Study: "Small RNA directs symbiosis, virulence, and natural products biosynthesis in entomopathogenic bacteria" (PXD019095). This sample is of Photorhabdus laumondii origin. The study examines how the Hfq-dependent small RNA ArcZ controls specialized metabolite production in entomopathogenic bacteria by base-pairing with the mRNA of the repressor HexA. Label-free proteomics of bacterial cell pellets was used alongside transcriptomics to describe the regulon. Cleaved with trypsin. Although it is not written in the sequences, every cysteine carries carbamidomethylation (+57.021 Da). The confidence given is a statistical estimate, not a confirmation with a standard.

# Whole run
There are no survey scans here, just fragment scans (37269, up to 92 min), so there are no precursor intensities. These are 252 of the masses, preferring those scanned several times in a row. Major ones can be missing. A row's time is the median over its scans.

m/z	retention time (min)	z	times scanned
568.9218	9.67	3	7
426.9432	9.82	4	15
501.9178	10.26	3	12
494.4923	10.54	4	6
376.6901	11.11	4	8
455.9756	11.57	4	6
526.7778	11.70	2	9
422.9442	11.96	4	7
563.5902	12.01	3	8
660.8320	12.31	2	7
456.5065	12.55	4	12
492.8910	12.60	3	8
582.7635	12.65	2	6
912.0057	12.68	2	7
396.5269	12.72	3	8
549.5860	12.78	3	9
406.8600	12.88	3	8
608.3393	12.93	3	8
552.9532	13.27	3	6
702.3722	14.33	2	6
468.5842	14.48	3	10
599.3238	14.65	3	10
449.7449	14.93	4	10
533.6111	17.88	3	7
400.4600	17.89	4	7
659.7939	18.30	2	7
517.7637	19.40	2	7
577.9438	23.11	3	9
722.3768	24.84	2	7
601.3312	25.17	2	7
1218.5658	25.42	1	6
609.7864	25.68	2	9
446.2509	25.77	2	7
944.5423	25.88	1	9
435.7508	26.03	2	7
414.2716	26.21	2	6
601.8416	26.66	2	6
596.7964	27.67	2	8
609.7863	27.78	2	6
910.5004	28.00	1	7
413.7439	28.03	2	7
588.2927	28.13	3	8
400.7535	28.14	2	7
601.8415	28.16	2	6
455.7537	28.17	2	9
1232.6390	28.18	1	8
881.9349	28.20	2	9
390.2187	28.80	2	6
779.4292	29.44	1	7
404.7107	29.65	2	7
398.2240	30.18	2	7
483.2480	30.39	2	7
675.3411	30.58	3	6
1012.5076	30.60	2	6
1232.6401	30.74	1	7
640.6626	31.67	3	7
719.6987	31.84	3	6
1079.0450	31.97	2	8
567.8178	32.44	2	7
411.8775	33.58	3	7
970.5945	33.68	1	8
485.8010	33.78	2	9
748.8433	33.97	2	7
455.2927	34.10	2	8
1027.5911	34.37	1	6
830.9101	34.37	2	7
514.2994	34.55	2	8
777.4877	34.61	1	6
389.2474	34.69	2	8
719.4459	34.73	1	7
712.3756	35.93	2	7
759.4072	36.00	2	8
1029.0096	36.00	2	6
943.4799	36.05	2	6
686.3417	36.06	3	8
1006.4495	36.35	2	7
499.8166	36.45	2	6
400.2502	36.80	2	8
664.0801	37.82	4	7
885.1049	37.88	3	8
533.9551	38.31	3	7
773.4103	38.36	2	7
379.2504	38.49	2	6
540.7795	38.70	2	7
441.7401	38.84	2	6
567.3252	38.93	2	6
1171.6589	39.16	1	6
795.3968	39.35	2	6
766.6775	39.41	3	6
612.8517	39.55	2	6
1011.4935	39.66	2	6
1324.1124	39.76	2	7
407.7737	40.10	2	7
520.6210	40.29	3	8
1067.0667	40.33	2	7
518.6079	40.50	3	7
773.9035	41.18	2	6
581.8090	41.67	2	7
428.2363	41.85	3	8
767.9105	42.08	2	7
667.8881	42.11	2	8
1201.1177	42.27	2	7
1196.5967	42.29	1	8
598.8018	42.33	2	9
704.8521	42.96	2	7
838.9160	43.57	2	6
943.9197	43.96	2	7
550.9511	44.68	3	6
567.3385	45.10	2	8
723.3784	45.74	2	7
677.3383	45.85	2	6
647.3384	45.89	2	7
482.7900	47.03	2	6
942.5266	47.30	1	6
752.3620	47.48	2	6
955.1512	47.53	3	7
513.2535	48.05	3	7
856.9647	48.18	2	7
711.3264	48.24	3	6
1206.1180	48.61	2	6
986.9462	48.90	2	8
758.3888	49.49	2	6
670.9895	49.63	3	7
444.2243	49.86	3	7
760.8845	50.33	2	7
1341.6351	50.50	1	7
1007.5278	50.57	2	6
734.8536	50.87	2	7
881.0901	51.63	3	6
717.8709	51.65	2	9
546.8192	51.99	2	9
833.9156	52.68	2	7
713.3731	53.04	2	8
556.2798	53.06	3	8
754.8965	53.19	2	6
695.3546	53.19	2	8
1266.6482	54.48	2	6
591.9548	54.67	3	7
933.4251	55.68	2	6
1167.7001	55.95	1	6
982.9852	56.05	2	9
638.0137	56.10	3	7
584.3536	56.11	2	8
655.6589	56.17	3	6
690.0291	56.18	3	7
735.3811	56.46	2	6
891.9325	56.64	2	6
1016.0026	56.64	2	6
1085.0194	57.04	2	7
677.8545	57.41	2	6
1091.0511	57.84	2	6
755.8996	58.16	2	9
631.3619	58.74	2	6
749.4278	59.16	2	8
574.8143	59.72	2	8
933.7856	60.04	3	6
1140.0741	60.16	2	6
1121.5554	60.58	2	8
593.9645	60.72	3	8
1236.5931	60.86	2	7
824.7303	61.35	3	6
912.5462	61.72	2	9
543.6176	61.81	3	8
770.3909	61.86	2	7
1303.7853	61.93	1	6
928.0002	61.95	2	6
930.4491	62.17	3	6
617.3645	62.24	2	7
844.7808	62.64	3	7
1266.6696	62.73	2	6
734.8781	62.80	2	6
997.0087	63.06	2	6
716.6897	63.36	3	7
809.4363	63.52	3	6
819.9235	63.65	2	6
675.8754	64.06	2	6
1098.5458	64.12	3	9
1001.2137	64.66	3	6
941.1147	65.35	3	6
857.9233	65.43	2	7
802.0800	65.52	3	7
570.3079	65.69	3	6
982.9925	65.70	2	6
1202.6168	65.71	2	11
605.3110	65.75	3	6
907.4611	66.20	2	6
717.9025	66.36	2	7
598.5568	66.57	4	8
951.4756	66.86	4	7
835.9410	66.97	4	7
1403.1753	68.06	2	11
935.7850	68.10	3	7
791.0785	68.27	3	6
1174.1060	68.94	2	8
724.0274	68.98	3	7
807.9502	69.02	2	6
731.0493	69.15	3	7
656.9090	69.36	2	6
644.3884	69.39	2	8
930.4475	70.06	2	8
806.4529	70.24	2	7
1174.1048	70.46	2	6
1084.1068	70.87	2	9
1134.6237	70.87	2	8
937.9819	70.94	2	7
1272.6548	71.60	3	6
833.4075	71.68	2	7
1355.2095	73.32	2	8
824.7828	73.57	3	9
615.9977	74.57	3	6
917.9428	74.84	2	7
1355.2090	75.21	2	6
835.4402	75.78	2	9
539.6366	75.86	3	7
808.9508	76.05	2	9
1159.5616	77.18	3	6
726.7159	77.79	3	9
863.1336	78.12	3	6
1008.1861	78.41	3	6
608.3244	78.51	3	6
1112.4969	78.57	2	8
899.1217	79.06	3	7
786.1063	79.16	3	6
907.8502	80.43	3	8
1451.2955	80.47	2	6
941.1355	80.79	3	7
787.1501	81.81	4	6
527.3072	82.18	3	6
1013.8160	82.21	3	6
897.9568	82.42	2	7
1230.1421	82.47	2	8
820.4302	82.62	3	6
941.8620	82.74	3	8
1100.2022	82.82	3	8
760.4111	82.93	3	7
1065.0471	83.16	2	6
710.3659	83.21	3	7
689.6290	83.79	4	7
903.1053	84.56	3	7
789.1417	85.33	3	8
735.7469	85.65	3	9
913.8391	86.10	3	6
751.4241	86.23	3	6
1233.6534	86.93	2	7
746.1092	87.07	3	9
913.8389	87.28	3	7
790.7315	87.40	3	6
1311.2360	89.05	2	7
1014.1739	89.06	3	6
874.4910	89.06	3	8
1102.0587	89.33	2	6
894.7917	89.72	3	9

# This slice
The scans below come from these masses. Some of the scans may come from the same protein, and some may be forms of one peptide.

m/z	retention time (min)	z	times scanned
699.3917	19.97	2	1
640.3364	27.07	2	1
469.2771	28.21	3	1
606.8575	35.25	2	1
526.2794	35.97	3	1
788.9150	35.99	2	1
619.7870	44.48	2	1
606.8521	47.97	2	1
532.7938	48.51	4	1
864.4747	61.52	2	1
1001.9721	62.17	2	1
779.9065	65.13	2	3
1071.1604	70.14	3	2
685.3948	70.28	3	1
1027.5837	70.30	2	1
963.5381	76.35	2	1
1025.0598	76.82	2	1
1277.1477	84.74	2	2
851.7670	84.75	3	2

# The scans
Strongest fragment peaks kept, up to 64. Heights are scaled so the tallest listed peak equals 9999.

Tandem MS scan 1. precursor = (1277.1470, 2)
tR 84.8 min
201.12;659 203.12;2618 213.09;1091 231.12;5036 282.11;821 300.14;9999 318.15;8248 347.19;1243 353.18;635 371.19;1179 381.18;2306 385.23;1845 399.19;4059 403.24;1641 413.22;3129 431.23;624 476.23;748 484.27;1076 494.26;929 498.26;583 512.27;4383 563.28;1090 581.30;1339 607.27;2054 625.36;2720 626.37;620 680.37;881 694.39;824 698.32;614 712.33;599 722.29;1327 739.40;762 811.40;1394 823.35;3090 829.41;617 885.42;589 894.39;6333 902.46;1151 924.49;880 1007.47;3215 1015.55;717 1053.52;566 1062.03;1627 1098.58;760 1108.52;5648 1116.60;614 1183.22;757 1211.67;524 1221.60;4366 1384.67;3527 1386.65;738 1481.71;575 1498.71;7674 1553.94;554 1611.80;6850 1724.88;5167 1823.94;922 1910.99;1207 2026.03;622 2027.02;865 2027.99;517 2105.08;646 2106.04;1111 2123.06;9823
Likeliest peptide: VMSIPDSVIINYLTLATDMEAEK (secure, 99%)
Peak labels: b3-H2O 300.14, y19 2123.06, b3 318.15, y13 1498.71, y14 1611.80, y8 894.39, y10 1108.52, y15 1724.88, b2 231.12, internal PDSVI 512.27, y11 1221.60, internal PDSV 399.19, y12 1384.67, y9 1007.47, b4-H2O 413.22, y7 823.35, internal PDSVII 625.36, a2 203.12, y5 607.27, a4 403.24, y19^2 1062.03, b8-H2O 811.40, y3 347.19, y17 1910.99, y19-NH3 2106.04, internal PD 213.09, y16 1823.94, b9-H2O 924.49, y4 476.23, internal SI 201.12, b4 431.23, internal PDSVII iso1 626.37, b8 829.41, b7-H2O 712.33, y19-NH3^2 1053.52

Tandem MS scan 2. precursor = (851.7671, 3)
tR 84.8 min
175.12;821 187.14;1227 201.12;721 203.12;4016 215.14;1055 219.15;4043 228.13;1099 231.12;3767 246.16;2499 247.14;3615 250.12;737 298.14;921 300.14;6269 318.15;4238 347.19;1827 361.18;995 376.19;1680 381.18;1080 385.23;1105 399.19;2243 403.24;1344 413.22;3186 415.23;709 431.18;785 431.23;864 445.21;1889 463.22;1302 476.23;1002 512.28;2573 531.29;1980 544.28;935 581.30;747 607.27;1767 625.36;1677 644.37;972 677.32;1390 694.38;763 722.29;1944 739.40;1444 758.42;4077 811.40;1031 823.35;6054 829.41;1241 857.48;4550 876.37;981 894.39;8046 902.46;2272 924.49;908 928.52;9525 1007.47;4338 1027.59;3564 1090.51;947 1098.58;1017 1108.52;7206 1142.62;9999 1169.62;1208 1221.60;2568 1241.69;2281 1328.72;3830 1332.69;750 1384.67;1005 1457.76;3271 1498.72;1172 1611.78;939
Same neutral mass as scan 1, in a different charge state and at about the same time. Shared peaks include scan 1's y7, y8, y9, y10, y11, y12, y13 and y14.
Likeliest peptide: VMSIPDSVIINYLTLATDMEAEK (secure, 99%)
Peak labels: y8 894.39, y10 1108.52, b3-H2O 300.14, y7 823.35, y9 1007.47, b3 318.15, a2 203.12, b2 231.12, b4-H2O 413.22, internal PDSVI 512.28, y11 1221.60, internal PDSV 399.19, y3 347.19, y5 607.27, internal PDSVII 625.36, a4 403.24, b8 829.41, internal LT-CO 187.14, b11 1169.62, y13 1498.72, internal IN 228.13, internal LT 215.14, b8-H2O 811.40, y12 1384.67, y4 476.23, y8-H2O 876.37, y10-H2O 1090.51, y14 1611.78, b9-H2O 924.49, b4 431.23, b12 1332.69, internal SI 201.12
Likely interfering peptide: FVESVDVAVNLGIDAR, charge 2, m/z 852.45; its peaks: y1 175.12, y2 246.16, b2 247.14, y3 361.18, b3 376.19, b4 463.22, y5 531.29, y6 644.37, b6 677.32, y7 758.42, y8 857.48, y9 928.52, y10 1027.59, y11 1142.62, y12 1241.69, y13 1328.72, y14 1457.76

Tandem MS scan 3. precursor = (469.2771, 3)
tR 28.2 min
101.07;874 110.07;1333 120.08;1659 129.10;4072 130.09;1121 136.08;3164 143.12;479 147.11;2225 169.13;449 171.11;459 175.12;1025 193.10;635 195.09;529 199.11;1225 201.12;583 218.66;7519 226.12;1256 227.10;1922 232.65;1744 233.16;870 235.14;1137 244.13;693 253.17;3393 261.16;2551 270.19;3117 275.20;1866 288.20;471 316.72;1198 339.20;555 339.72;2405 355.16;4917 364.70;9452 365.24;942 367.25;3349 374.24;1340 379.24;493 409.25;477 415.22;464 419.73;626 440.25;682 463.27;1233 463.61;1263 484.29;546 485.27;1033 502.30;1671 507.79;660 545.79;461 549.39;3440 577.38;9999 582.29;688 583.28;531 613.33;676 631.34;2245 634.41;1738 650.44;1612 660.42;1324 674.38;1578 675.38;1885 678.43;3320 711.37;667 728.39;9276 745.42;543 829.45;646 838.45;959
Likeliest peptide: LRPPLTPEQINK (secure, 99%)
Peak labels: b5 577.38, y6^2 364.70, y6 728.39, internal PEQ 355.16, y1-H2O 129.10, a5 549.39, b2-NH3 253.17, b3 367.25, b6 678.43, b2 270.19, y2 261.16, b6^2 339.72, y5 631.34, y1 147.11, internal PE 227.10, b4^2 232.65, y4 502.30, a6 650.44, y3 374.24, b6-H2O 660.42, precursor-H2O^3 iso1 463.61, precursor-H2O^3 463.27, internal TP 199.11, y1-NH3 130.09, y4-NH3 485.27, b3-H2O^2 175.12, imm(Q) 101.07, y2-NH3 244.13, internal PEQIN 582.29, y5-H2O 613.33, y6-NH3 711.37, b9-H2O^2 507.79, y7 829.45, y4-H2O 484.29, b7-H2O^2 379.24, internal PPLT 409.25, y7^2 415.22, internal TP-CO 171.11

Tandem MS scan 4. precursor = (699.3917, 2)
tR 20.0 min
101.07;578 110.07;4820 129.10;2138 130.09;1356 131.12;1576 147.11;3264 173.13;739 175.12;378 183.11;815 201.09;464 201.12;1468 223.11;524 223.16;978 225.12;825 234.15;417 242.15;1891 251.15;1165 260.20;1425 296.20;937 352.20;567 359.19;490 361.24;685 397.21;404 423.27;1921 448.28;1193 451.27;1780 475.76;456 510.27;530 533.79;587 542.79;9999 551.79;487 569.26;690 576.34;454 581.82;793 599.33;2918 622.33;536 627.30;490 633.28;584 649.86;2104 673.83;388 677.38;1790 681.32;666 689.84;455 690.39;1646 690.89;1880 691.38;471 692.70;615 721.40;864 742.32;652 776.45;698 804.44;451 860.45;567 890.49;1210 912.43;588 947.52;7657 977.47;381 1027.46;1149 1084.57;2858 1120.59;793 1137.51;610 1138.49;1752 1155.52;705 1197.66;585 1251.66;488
Likeliest peptide: VTLHGNVTQSTLK (secure, 99%)
Peak labels: y10^2 542.79, y9 947.52, imm(H) 110.07, y1 147.11, y11^2 599.33, y10 1084.57, y1-H2O 129.10, y12^2 649.86, a4 423.27, precursor-H2O^2 iso1 690.89, y6 677.38, b4 451.27, precursor-H2O^2 690.39, b2 201.12, y2 260.20, y1-NH3 130.09, y8 890.49, y4 448.28, internal LH 251.15, internal LH-CO 223.16, b3-H2O 296.20, b7 721.40, b2-H2O 183.11, a2 173.13, y7 776.45, y3 361.24, y10-H2O^2 533.79, y11 1197.66, imm(Q) 101.07, b7-H2O^2 352.20, b6 622.33, b10-H2O^2 510.27, b12 1251.66, precursor-H2O^2 iso2 691.38, b9^2 475.76, y5 576.34, b8-H2O 804.44

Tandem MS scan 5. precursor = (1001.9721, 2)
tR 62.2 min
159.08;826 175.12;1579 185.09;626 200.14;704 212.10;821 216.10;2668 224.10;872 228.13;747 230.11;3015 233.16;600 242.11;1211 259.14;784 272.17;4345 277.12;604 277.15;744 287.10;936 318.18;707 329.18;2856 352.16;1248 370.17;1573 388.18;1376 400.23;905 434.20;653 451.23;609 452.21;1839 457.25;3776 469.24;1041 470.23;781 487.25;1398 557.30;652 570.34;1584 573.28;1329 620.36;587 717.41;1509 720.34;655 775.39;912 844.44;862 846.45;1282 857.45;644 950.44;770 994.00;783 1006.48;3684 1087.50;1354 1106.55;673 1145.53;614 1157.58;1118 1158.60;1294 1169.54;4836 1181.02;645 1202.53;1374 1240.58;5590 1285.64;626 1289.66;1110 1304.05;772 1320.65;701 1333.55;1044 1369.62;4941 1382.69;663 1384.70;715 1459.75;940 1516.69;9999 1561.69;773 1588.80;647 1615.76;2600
Likeliest peptide: GTTQVFEAYCEFLGQPR (secure, 99%)
Peak labels: y12 1516.69, y10 1240.58, y11 1369.62, y9 1169.54, y2 272.17, y4 457.25, y8 1006.48, internal TQ 230.11, internal TQV 329.18, y13 1615.76, y5 570.34, y1 175.12, b4-H2O 370.17, y6 717.41, b5 487.25, b4 388.18, y7 846.45, b3-H2O 242.11, b5-H2O 469.24, y3 400.23, b2 159.08, internal TQ-H2O 212.10, b5-NH3 470.23, internal QV 228.13, internal FLG 318.18, internal QV-CO 200.14, internal FE 277.12

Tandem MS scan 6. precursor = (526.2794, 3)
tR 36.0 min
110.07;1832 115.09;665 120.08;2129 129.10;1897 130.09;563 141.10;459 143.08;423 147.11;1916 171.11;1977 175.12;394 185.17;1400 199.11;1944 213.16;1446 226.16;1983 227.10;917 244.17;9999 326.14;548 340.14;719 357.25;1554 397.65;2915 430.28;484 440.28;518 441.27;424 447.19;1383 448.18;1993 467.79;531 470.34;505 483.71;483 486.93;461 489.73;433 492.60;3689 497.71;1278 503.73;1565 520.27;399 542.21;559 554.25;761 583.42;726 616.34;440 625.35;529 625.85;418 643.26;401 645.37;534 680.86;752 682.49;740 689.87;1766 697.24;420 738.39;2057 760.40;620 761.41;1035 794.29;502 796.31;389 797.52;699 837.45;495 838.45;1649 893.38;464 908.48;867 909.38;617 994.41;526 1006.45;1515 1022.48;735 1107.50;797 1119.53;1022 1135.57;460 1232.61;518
Likeliest peptide: TPEEADHDVLILPK (secure, 99%)
Peak labels: y2 244.17, y13^3 492.60, y13^2 738.39, b8^2 448.18, y2-H2O 226.16, a2 171.11, b2 199.11, y1 147.11, y1-H2O 129.10, imm(H) 110.07, y12^2 689.87, y3 357.25, internal VL 213.16, internal VL-CO 185.17, b9^2 497.71, internal PE 227.10, b10 1107.50, b10^2 554.25, y12-H2O^2 680.86, y6 682.49, y5 583.42, y7 797.52, y1-NH3 130.09, internal PEEAD 542.21, y8^2 467.79, b9 994.41, y4 470.34, y11-H2O^2 616.34, internal DVLI 441.27, b6 643.26, precursor-H2O^3 520.27

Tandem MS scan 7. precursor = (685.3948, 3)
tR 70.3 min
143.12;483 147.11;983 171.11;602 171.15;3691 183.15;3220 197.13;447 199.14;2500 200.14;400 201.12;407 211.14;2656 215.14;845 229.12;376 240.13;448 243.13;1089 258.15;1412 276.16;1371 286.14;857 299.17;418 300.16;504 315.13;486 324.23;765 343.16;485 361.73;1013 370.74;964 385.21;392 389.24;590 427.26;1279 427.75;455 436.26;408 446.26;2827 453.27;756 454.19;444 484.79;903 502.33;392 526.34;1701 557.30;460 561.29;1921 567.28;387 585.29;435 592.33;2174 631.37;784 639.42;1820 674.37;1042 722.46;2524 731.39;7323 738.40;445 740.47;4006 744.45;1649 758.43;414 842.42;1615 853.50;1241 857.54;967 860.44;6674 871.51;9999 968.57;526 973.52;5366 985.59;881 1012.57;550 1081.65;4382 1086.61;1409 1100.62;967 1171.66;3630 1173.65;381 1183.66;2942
Likeliest peptide: KGQIVITMPLLEGLDGIEK (probable, 90%)
Peak labels: b8 871.51, y7 731.39, y8 860.44, y9 973.52, b10 1081.65, b7 740.47, internal PL-CO 183.15, y11 1183.66, y4 446.26, internal PL 211.14, b7-H2O 722.46, y11^2 592.33, y5 561.29, b6 639.42, b5 526.34, y8-H2O 842.42, y2-H2O 258.15, y10 1086.61, y2 276.16, b8-H2O 853.50, internal LE 243.13, y6 674.37, b7-H2O^2 361.73, y1 147.11, b7^2 370.74, b9^2 484.79, internal GLD 286.14, internal IT 215.14, internal PLL 324.23, internal PLLE 453.27, internal GL 171.11, y3 389.24, internal LEG 300.16, internal GLDG 343.16, internal GL-CO 143.12, internal IT-H2O 197.13, internal GQI 299.17, b8^2 436.26, internal LD-CO 201.12, internal LD 229.12

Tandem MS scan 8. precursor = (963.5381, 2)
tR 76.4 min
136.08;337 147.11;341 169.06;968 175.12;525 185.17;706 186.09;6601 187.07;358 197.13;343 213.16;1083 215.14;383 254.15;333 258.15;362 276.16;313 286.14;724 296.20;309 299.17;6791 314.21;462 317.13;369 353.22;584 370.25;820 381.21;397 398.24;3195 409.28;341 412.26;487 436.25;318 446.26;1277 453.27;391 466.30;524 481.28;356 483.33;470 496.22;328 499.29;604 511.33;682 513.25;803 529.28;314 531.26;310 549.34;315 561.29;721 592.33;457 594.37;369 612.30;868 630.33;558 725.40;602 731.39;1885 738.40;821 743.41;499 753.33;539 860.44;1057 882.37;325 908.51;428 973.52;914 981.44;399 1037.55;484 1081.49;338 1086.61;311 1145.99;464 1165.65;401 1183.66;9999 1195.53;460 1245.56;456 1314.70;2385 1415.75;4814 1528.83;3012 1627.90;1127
Against scan 7, the neutral mass is about 128.10 Da lighter. Shared peaks include that scan's y4, y5, y7, y8, y9, y10, y11 and y11^2. Shifted by that mass: scan 7's b5 to 398.24 (b4 here), b6 to 511.33 (b5 here), b8 to 743.41 (b7 here).
Likeliest peptide: GQIVITMPLLEGLDGIEK (secure, 99%)
Peak labels: y11 1183.66, b3 299.17, b2 186.09, y13 1415.75, b4 398.24, y14 1528.83, y12 1314.70, y7 731.39, y4 446.26, y15 1627.90, internal IV 213.16, y8 860.44, b2-NH3 169.06, y9 973.52, a4 370.25, internal GLD 286.14, y5 561.29, internal IV-CO 185.17, b5 511.33, b7-H2O 725.40, b7 743.41, a5 483.33, internal VIT 314.21, y11^2 592.33, y11-H2O 1165.65, b4-NH3 381.21, internal PLLE 453.27, internal IT 215.14, b6-H2O 594.37, y2-H2O 258.15, internal EG 187.07, internal IT-H2O 197.13, y1 147.11, y2 276.16, y10 1086.61, internal VIT-H2O 296.20

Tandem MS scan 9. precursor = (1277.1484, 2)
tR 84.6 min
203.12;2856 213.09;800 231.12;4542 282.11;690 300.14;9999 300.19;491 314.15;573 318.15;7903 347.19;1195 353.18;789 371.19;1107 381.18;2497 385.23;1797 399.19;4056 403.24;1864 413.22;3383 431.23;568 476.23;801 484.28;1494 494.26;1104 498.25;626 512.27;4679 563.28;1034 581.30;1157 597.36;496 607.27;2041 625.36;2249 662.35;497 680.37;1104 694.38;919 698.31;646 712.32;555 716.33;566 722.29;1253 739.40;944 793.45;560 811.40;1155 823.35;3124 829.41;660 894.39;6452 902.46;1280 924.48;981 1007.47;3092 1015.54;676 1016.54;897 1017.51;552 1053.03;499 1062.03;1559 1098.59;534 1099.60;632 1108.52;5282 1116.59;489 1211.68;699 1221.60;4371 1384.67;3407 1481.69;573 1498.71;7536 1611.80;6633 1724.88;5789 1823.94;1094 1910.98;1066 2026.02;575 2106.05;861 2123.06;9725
Same neutral mass as scan 2, in a different charge state and at about the same time. Shared peaks include that scan's y7, y8, y9, y10, y11, y12, y13 and y14.
Likeliest peptide: VMSIPDSVIINYLTLATDMEAEK (secure, 99%)
Peak labels: b3-H2O 300.14, y19 2123.06, b3 318.15, y13 1498.71, y14 1611.80, y8 894.39, y15 1724.88, y10 1108.52, internal PDSVI 512.27, b2 231.12, y11 1221.60, internal PDSV 399.19, y12 1384.67, b4-H2O 413.22, y7 823.35, y9 1007.47, a2 203.12, internal PDSVII 625.36, y5 607.27, a4 403.24, y19^2 1062.03, y3 347.19, b8-H2O 811.40, y16 1823.94, y17 1910.98, b9-H2O 924.48, y4 476.23, internal PD 213.09, b8 829.41, y18 2026.02, y13-NH3 1481.69, b4 431.23, y19-H2O^2 1053.03, internal SVI 300.19

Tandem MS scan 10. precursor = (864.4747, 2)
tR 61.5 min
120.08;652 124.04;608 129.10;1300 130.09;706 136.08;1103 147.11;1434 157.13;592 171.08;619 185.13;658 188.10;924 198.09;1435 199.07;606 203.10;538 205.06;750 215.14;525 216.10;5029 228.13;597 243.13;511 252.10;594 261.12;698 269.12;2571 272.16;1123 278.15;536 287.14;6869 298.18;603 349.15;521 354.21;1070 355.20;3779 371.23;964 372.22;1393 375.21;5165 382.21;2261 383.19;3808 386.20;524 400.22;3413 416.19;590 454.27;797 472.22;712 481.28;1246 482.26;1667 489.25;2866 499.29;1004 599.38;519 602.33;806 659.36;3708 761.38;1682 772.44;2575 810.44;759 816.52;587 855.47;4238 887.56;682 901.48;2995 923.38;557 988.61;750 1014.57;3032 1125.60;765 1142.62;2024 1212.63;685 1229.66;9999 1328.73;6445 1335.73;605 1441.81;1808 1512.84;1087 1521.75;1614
Likeliest peptide: QSAIVSQLELGLNPMK (secure, 99%)
Peak labels: y11 1229.66, b3 287.14, y12 1328.73, y3 375.21, b2 216.10, precursor-H2O^2 855.47, b4-NH3 383.19, y6 659.36, b4 400.22, y9 1014.57, y8 901.48, y4 489.25, y7 772.44, b3-H2O 269.12, b4-H2O 382.21, y10 1142.62, y13 1441.81, b5-NH3 482.26, b2-H2O 198.09, y1 147.11, a4 372.22, y1-H2O 129.10, b5-H2O 481.28, internal SAI 272.16, y14 1512.84, b5 499.29, internal SAIV 371.23, a2 188.10, y5 602.33, y10-NH3 1125.60, b8-NH3 810.44, y4-NH3 472.22, y1-NH3 130.09, y2-NH3 261.12, y11-NH3 1212.63, internal AI 185.13, b2-NH3 199.07, b13-H2O 1335.73, internal LN 228.13, internal AI-CO 157.13, y2 278.15, internal LE-CO 215.14, internal LE 243.13

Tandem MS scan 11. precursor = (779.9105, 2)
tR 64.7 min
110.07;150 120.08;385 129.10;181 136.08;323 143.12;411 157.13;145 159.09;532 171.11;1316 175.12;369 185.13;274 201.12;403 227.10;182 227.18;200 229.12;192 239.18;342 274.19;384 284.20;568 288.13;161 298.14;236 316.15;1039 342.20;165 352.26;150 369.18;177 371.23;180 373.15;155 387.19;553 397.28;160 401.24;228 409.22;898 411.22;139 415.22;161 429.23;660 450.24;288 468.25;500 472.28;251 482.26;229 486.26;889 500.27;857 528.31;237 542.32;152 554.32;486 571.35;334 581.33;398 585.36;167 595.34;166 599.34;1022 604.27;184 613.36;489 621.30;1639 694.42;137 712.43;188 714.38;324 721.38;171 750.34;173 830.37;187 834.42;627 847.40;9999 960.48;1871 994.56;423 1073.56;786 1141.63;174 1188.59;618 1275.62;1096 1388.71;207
Likeliest peptide: VALSDLLPEPDFSR (secure, 99%)
Peak labels: y7 847.40, y8 960.48, y5 621.30, b2 171.11, y11 1275.62, internal LSD 316.15, b6 599.34, y3 409.22, b5 486.26, y9 1073.56, internal LSDL 429.23, y10 1188.59, b3 284.20, internal ALSD 387.19, b5-H2O 468.25, a2 143.12, internal LS 201.12, b6-H2O 581.33, imm(F) 120.08, y1 175.12, a6 571.35, internal AL 185.13, internal LSD-H2O 298.14, y12 1388.71, internal LL 227.18, internal DL 229.12, b7 712.43, y7-NH3 830.37, y5-NH3 604.27, internal PE 227.10, b4 371.23, y6 750.34, y13-H2O^2 721.38, internal DLL 342.20, internal AL-CO 157.13, b7-H2O 694.42

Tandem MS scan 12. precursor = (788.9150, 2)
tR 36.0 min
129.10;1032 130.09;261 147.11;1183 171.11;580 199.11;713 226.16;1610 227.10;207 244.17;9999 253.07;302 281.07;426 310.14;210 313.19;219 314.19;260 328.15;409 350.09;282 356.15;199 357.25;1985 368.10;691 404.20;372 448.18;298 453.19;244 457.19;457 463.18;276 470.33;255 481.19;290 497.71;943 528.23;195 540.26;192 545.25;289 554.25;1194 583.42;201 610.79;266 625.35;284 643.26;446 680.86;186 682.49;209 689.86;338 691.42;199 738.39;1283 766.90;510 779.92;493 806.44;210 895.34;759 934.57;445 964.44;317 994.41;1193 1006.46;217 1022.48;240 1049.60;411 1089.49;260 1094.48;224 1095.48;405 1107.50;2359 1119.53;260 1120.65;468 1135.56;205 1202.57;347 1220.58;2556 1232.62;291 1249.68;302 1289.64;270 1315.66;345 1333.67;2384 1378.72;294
The same neutral mass as scan 6, in a different charge state and at about the same time. Recurring here: that scan's y1, y2, y3, y4, y5, y6, y12^2 and y13^2.
Likeliest peptide: TPEEADHDVLILPK (secure, 99%)
Peak labels: y2 244.17, b11 1220.58, b12 1333.67, b10 1107.50, y3 357.25, y2-H2O 226.16, y13^2 738.39, b10^2 554.25, b9 994.41, y1 147.11, y1-H2O 129.10, b9^2 497.71, b8 895.34, b2 199.11, a2 171.11, y10 1120.65, b4 457.19, b6 643.26, y8 934.57, y9 1049.60, b3 328.15, b11-H2O 1202.57, b12-H2O 1315.66, y12^2 689.86, y11 1249.68, b8^2 448.18, y12 1378.72, b10-H2O^2 545.25, y11^2 625.35, b11^2 610.79, y1-NH3 130.09, b10-H2O 1089.49, y4 470.33, b3-H2O 310.14, y6 682.49, internal PE 227.10, y5 583.42, internal PEE 356.15, b5 528.23, y12-H2O^2 680.86

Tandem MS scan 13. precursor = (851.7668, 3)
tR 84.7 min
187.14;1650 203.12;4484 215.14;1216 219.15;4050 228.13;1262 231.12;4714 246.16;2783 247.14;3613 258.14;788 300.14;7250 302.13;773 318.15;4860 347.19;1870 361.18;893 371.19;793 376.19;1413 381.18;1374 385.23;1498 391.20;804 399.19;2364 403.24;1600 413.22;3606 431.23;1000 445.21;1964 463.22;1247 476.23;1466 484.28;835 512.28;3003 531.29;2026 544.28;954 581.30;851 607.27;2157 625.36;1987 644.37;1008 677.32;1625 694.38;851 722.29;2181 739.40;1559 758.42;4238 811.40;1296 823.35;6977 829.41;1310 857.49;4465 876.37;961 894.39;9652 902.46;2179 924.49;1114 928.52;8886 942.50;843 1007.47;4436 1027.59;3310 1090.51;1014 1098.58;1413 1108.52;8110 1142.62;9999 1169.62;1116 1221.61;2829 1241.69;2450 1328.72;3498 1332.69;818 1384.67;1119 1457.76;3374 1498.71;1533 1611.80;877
Same neutral mass as scan 1, at another charge and at about the same time. Recurring here: that scan's y7, y8, y9, y10, y11, y12, y13 and y14.
Likeliest peptide: VMSIPDSVIINYLTLATDMEAEK (secure, 99%)
Peak labels: y8 894.39, y10 1108.52, b3-H2O 300.14, y7 823.35, b3 318.15, b2 231.12, a2 203.12, y9 1007.47, b4-H2O 413.22, internal PDSVI 512.28, y11 1221.61, internal PDSV 399.19, y5 607.27, internal PDSVII 625.36, y3 347.19, internal LT-CO 187.14, a4 403.24, y13 1498.71, y4 476.23, b8 829.41, b8-H2O 811.40, internal IN 228.13, internal LT 215.14, y12 1384.67, b11 1169.62, b9-H2O 924.49, y10-H2O 1090.51, b4 431.23, y8-H2O 876.37, y14 1611.80, b9 942.50, b12 1332.69, internal INY 391.20, y2-H2O 258.14, internal DSV 302.13
Likely interfering peptide: FVESVDVAVNLGIDAR, charge 2, m/z 852.45; its peaks: y2 246.16, b2 247.14, y3 361.18, b3 376.19, b4 463.22, y5 531.29, y6 644.37, b6 677.32, y7 758.42, y8 857.49, y9 928.52, y10 1027.59, y11 1142.62, y12 1241.69, y13 1328.72, y14 1457.76

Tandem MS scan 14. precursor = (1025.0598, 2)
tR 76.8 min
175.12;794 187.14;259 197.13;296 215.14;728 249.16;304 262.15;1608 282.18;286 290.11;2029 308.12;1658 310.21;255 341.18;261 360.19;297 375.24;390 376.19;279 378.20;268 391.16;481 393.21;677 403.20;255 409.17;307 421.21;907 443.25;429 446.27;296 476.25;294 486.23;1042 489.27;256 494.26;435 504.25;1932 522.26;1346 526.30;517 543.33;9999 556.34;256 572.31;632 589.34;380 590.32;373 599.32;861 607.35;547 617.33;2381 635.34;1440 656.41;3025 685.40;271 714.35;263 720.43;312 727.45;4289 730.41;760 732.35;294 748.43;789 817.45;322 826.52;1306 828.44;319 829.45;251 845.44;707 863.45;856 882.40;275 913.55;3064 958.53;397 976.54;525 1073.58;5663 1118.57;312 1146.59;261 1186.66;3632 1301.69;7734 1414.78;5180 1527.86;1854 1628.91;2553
Likeliest peptide: GSYITLLDLCSVALPAISR (secure, 99%)
Peak labels: y5 543.33, y12 1301.69, y10 1073.58, y13 1414.78, y7 727.45, y11 1186.66, y9 913.55, y6 656.41, y15 1628.91, b6-H2O 617.33, b3-H2O 290.11, b5-H2O 504.25, y14 1527.86, b3 308.12, y2 262.15, b6 635.34, b5 522.26, y8 826.52, b4 421.21, b8 863.45, y1 175.12, b7 748.43, b7-H2O 730.41, internal IT 215.14, b8-H2O 845.44, a4 393.21, a6 607.35, b9 976.54, y5-NH3 526.30, a5 494.26, internal TLLD 443.25, b9-H2O 958.53, y3 375.24, b10-H2O 1118.57, a7 720.43, internal YIT-H2O 360.19, internal IT-H2O 197.13, y4 446.27, internal ALP 282.18, internal YIT 378.20, internal IT-CO 187.14, b4-H2O 403.20

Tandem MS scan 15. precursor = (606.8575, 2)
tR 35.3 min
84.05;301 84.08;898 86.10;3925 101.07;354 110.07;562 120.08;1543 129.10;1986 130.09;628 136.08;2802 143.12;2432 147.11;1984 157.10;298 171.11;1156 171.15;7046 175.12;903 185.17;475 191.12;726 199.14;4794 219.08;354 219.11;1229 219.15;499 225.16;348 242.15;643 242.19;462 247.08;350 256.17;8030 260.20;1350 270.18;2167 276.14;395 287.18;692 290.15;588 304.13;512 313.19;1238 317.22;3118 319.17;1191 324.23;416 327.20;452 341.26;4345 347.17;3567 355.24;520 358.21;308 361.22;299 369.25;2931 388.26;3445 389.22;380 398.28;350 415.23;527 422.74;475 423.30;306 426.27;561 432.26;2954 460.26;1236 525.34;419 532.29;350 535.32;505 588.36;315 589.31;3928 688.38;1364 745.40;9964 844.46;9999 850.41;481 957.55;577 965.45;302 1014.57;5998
Likeliest peptide: VVGIVGVGNVGSR (secure, 99%)
Peak labels: y9 844.46, y8 745.40, b3 256.17, a2 171.15, y11 1014.57, b2 199.14, a4 341.26, y6 589.31, imm(L/I) 86.10, b4 369.25, internal GI-CO 143.12, internal VGI 270.18, internal VG-CO 129.10, y7 688.38, internal VGVG 313.19, y3 319.17, internal GI 171.11, y1 175.12, y10 957.55, y9^2 422.74, internal GIVG 327.20, b6 525.34, y5 532.29, internal VG 157.10

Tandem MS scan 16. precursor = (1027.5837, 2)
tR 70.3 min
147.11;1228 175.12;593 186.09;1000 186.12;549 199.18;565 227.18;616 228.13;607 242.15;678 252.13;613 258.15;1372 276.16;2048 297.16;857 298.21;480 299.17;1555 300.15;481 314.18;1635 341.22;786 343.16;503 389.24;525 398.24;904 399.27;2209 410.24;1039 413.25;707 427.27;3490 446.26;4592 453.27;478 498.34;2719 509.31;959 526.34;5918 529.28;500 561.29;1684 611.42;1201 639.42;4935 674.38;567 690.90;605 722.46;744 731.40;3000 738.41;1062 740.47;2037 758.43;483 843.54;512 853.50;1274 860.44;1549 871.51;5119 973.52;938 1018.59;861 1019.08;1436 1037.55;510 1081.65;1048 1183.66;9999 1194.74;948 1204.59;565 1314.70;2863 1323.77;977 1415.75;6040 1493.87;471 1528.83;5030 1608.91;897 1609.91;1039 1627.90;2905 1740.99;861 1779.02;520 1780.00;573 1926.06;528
Same neutral mass as scan 7, in a different charge state and at about the same time. The peaks in common include scan 7's y3, y4, y5, y6, y7, y8, y9 and y11.
Likeliest peptide: KGQIVITMPLLEGLDGIEK (secure, 99%)
Peak labels: y11 1183.66, y13 1415.75, b5 526.34, b8 871.51, y14 1528.83, b6 639.42, y4 446.26, b4 427.27, y7 731.40, y15 1627.90, y12 1314.70, a5 498.34, a4 399.27, y2 276.16, b7 740.47, y5 561.29, b3 314.18, internal GQI 299.17, y8 860.44, precursor-NH3^2 1019.08, y2-H2O 258.15, b8-H2O 853.50, y1 147.11, a6 611.42, b10 1081.65, b4-NH3 410.24, b15 iso1 1609.91, internal GQ 186.09, b12 1323.77, b5-NH3 509.31, b11 1194.74, y9 973.52, internal GQIV 398.24, b15 1608.91, precursor-H2O^2 1018.59, y16 1740.99, b3-NH3 297.16, internal QIV 341.22, b7-H2O 722.46, internal QI 242.15, internal LL 227.18, b13^2 690.90, b17 iso1 1780.00, y6 674.38, internal LL-CO 199.18, b2 186.12, y18 1926.06, y3 389.24, b17 1779.02, internal GLDG 343.16, internal LEG 300.15, internal PLLE 453.27, b14 1493.87

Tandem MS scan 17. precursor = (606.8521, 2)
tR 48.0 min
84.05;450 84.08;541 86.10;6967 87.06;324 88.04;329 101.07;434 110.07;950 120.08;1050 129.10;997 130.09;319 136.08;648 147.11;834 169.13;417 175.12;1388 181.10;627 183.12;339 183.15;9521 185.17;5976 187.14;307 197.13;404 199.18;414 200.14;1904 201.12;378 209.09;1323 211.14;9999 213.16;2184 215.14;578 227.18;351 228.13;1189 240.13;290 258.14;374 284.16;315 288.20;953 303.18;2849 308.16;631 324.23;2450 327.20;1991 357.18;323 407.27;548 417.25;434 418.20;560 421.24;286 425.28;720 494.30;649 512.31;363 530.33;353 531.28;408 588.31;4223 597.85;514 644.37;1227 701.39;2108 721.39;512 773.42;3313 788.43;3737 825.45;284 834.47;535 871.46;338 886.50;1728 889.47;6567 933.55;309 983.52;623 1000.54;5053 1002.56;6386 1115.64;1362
Likeliest peptide: VINIENIEIR (secure, 99%)
Peak labels: imm(L/I) 86.10, a2 185.17, y8 1000.54, y6 773.42, b2 213.16, b3 327.20, y7 886.50, y1 175.12, y5 644.37, y2 288.20, y8-NH3 983.52, precursor-H2O^2 597.85, imm(E-H2O) 84.05, y3 417.25, y4 530.33, imm(N) 87.06, internal NIE 357.18
Likely interfering peptide: PLLTSIGIDAGR, charge 2, m/z 606.85; its peaks: b2 211.14, y3 303.18, b3 324.23, y4 418.20, b4 425.28, b5 512.31, y5 531.28, y6 588.31, y7 701.39, y8 788.43, y9 889.47, y10 1002.56, y11 1115.64

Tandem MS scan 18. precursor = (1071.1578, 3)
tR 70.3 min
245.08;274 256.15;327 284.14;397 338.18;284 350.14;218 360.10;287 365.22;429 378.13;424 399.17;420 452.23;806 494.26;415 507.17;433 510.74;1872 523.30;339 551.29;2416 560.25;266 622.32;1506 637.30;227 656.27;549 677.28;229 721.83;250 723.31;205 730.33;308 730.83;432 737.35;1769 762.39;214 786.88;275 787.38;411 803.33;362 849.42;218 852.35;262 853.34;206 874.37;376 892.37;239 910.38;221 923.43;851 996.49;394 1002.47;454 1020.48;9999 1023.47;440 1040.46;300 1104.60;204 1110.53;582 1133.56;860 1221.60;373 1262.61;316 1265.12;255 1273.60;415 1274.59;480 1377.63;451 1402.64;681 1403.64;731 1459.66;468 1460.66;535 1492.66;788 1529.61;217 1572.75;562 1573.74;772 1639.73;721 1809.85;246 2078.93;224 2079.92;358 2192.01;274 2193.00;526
Likeliest peptide: unassigned

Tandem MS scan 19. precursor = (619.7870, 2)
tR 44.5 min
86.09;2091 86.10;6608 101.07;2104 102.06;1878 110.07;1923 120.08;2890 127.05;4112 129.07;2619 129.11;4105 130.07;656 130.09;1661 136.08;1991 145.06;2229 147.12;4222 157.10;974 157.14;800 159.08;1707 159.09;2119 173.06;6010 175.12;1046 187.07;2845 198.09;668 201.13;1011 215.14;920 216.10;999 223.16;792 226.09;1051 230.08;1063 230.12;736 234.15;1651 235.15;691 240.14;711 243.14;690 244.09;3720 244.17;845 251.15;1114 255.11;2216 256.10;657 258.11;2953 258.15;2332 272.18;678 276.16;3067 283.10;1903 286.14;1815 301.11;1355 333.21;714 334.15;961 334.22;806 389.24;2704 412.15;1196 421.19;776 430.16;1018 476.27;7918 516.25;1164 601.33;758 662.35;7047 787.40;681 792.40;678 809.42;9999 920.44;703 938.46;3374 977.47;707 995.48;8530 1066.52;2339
Likeliest peptide: GDAGEFWSLEK (secure, 99%)
Peak labels: y6 809.42, y8 995.48, y4 476.27, y5 662.35, y1-H2O 129.11, b3 244.09, y7 938.46, y2 276.16, internal AGE 258.11, internal DA 187.07, y3 389.24, internal AG 129.07, y9 1066.52, y2-H2O 258.15, internal AG-CO 101.07, b4-H2O 283.10, imm(E) 102.06, internal DA-CO 159.08, b4 301.11, b5-H2O 412.15, internal WSLE 516.25, b5 430.16, internal SL 201.13, internal LE-CO 215.14, internal FWS 421.19, y8-H2O 977.47, internal LE 243.14, y6-NH3 792.40

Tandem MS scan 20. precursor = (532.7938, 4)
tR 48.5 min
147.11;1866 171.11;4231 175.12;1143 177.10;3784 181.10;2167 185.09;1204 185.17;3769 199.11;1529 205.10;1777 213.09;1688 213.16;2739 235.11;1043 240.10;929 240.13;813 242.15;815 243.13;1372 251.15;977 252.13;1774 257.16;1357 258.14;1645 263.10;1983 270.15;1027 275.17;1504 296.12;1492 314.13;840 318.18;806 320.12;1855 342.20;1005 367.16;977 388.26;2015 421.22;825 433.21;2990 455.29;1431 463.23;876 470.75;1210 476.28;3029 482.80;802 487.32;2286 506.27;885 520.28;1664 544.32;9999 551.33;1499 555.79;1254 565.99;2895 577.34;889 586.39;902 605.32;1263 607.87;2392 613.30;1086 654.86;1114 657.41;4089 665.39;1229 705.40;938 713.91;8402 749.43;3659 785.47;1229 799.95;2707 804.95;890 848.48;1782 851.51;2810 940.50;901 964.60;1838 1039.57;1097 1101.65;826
Likeliest peptide: LGFDPTAPDLHLGHAVVLQK (secure, 99%)
Peak labels: y13^2 713.91, b2 171.11, internal GF-CO 177.10, y14^2 749.43, y13^3 476.28, b4 433.21, y16^3 565.99, y8 851.51, y15^2 799.95, y11^2 607.87, y4 487.32, internal PT-H2O 181.10, y3 388.26, internal FD 263.10, y1 147.11, internal GFD 320.12, y9 964.60, y16^2 848.48, internal GF 205.10, internal PTA-H2O 252.13, internal DP 213.09, y2-NH3 258.14, internal PT 199.11, y2 275.17, y10^2 551.33, internal DPT-H2O 296.12, y2-H2O 257.16, y12^2 665.39, internal DP-CO 185.09, b6-H2O 613.30, internal FD-CO 235.11, internal PTA 270.15, internal LH 251.15, y13-NH3^2 705.40, y5 586.39, internal PDLH 463.23, internal DPT 314.13, y10 1101.65, internal LQ 242.15, b3 318.18, y9^2 482.80
Likely interfering peptide: LVLEVQQQLGGGVVR, charge 3, m/z 532.31; its peaks: y1 175.12, b2 213.16, b4 455.29, y6 544.32, y7 657.41, y8 785.47

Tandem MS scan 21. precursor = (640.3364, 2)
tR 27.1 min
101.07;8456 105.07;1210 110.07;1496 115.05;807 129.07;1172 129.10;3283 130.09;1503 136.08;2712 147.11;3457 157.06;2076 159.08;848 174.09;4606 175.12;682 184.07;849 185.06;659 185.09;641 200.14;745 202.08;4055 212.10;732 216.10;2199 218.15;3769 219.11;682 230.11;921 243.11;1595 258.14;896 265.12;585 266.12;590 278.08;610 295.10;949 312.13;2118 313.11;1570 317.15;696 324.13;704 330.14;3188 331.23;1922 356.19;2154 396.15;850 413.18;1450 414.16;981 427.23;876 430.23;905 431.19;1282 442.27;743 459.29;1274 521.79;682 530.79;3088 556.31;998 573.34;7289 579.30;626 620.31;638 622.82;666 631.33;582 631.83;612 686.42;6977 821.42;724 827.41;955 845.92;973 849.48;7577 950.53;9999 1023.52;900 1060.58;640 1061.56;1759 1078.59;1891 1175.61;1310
Likeliest peptide: NSQTYINQLAK (secure, 99%)
Peak labels: y8 950.53, imm(Q) 101.07, y7 849.48, y5 573.34, y6 686.42, a2 174.09, b2 202.08, y2 218.15, y1 147.11, y1-H2O 129.10, b3 330.14, y9-H2O^2 530.79, imm(Y) 136.08, internal SQ 216.10, internal INQ 356.19, b3-H2O 312.13, y3 331.23, y9 1078.59, y9-NH3 1061.56, internal NQ 243.11, b3-NH3 313.11, y1-NH3 130.09, b4-H2O 413.18, b4 431.19, y4 459.29, y5-NH3 556.31, b4-NH3 414.16, internal QT 230.11, internal NQLA 427.23, b2-H2O 184.07, y2-H2O 200.14, y4-NH3 442.27, internal QT-H2O 212.10, internal SQT 317.15, b2-NH3 185.06, y9-H2O 1060.58, precursor-H2O^2 iso1 631.83, internal TY 265.12, precursor-H2O^2 631.33

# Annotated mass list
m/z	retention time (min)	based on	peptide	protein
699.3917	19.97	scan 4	VTLHGNVTQSTLK	pdxB
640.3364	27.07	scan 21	NSQTYINQLAK	tyrS2
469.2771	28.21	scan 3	LRPPLTPEQINK	tyrS2
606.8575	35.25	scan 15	VVGIVGVGNVGSR	pdxB
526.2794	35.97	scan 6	TPEEADHDVLILPK	tyrS2
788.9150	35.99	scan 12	TPEEADHDVLILPK	tyrS2
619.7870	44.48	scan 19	GDAGEFWSLEK	pdxB
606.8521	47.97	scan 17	VINIENIEIR	tyrS2
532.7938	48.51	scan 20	LGFDPTAPDLHLGHAVVLQK	tyrS2
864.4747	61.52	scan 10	QSAIVSQLELGLNPMK	tyrS2
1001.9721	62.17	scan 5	GTTQVFEAYCEFLGQPR	pdxB
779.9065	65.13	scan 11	VALSDLLPEPDFSR	pdxB
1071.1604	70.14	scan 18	unassigned	-
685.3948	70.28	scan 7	KGQIVITMPLLEGLDGIEK	tyrS2
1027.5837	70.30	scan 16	KGQIVITMPLLEGLDGIEK	tyrS2
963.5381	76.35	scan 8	GQIVITMPLLEGLDGIEK	tyrS2
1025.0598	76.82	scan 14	GSYITLLDLCSVALPAISR	tyrS2
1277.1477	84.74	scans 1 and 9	VMSIPDSVIINYLTLATDMEAEK	tyrS2
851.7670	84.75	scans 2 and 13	VMSIPDSVIINYLTLATDMEAEK	tyrS2

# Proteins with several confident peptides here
- Scans 1, 2, 3, 6, 7, 8, 9, 10, 12, 13, 14, 16, 17, 20 and 21: 10 peptides of Tyrosine--tRNA ligase 2 (tyrS2, Q7N9W0). These scans cover residues 39-58, 89-121, 209-227, 249-287 and 321-353 of its 399 residues.
- Scans 4, 5, 11, 15 and 19: 5 peptides of Erythronate-4-phosphate dehydrogenase (pdxB, Q7N2B2). These scans cover residues 118-130, 153-163, 266-282 and 284-310 of its 375 residues.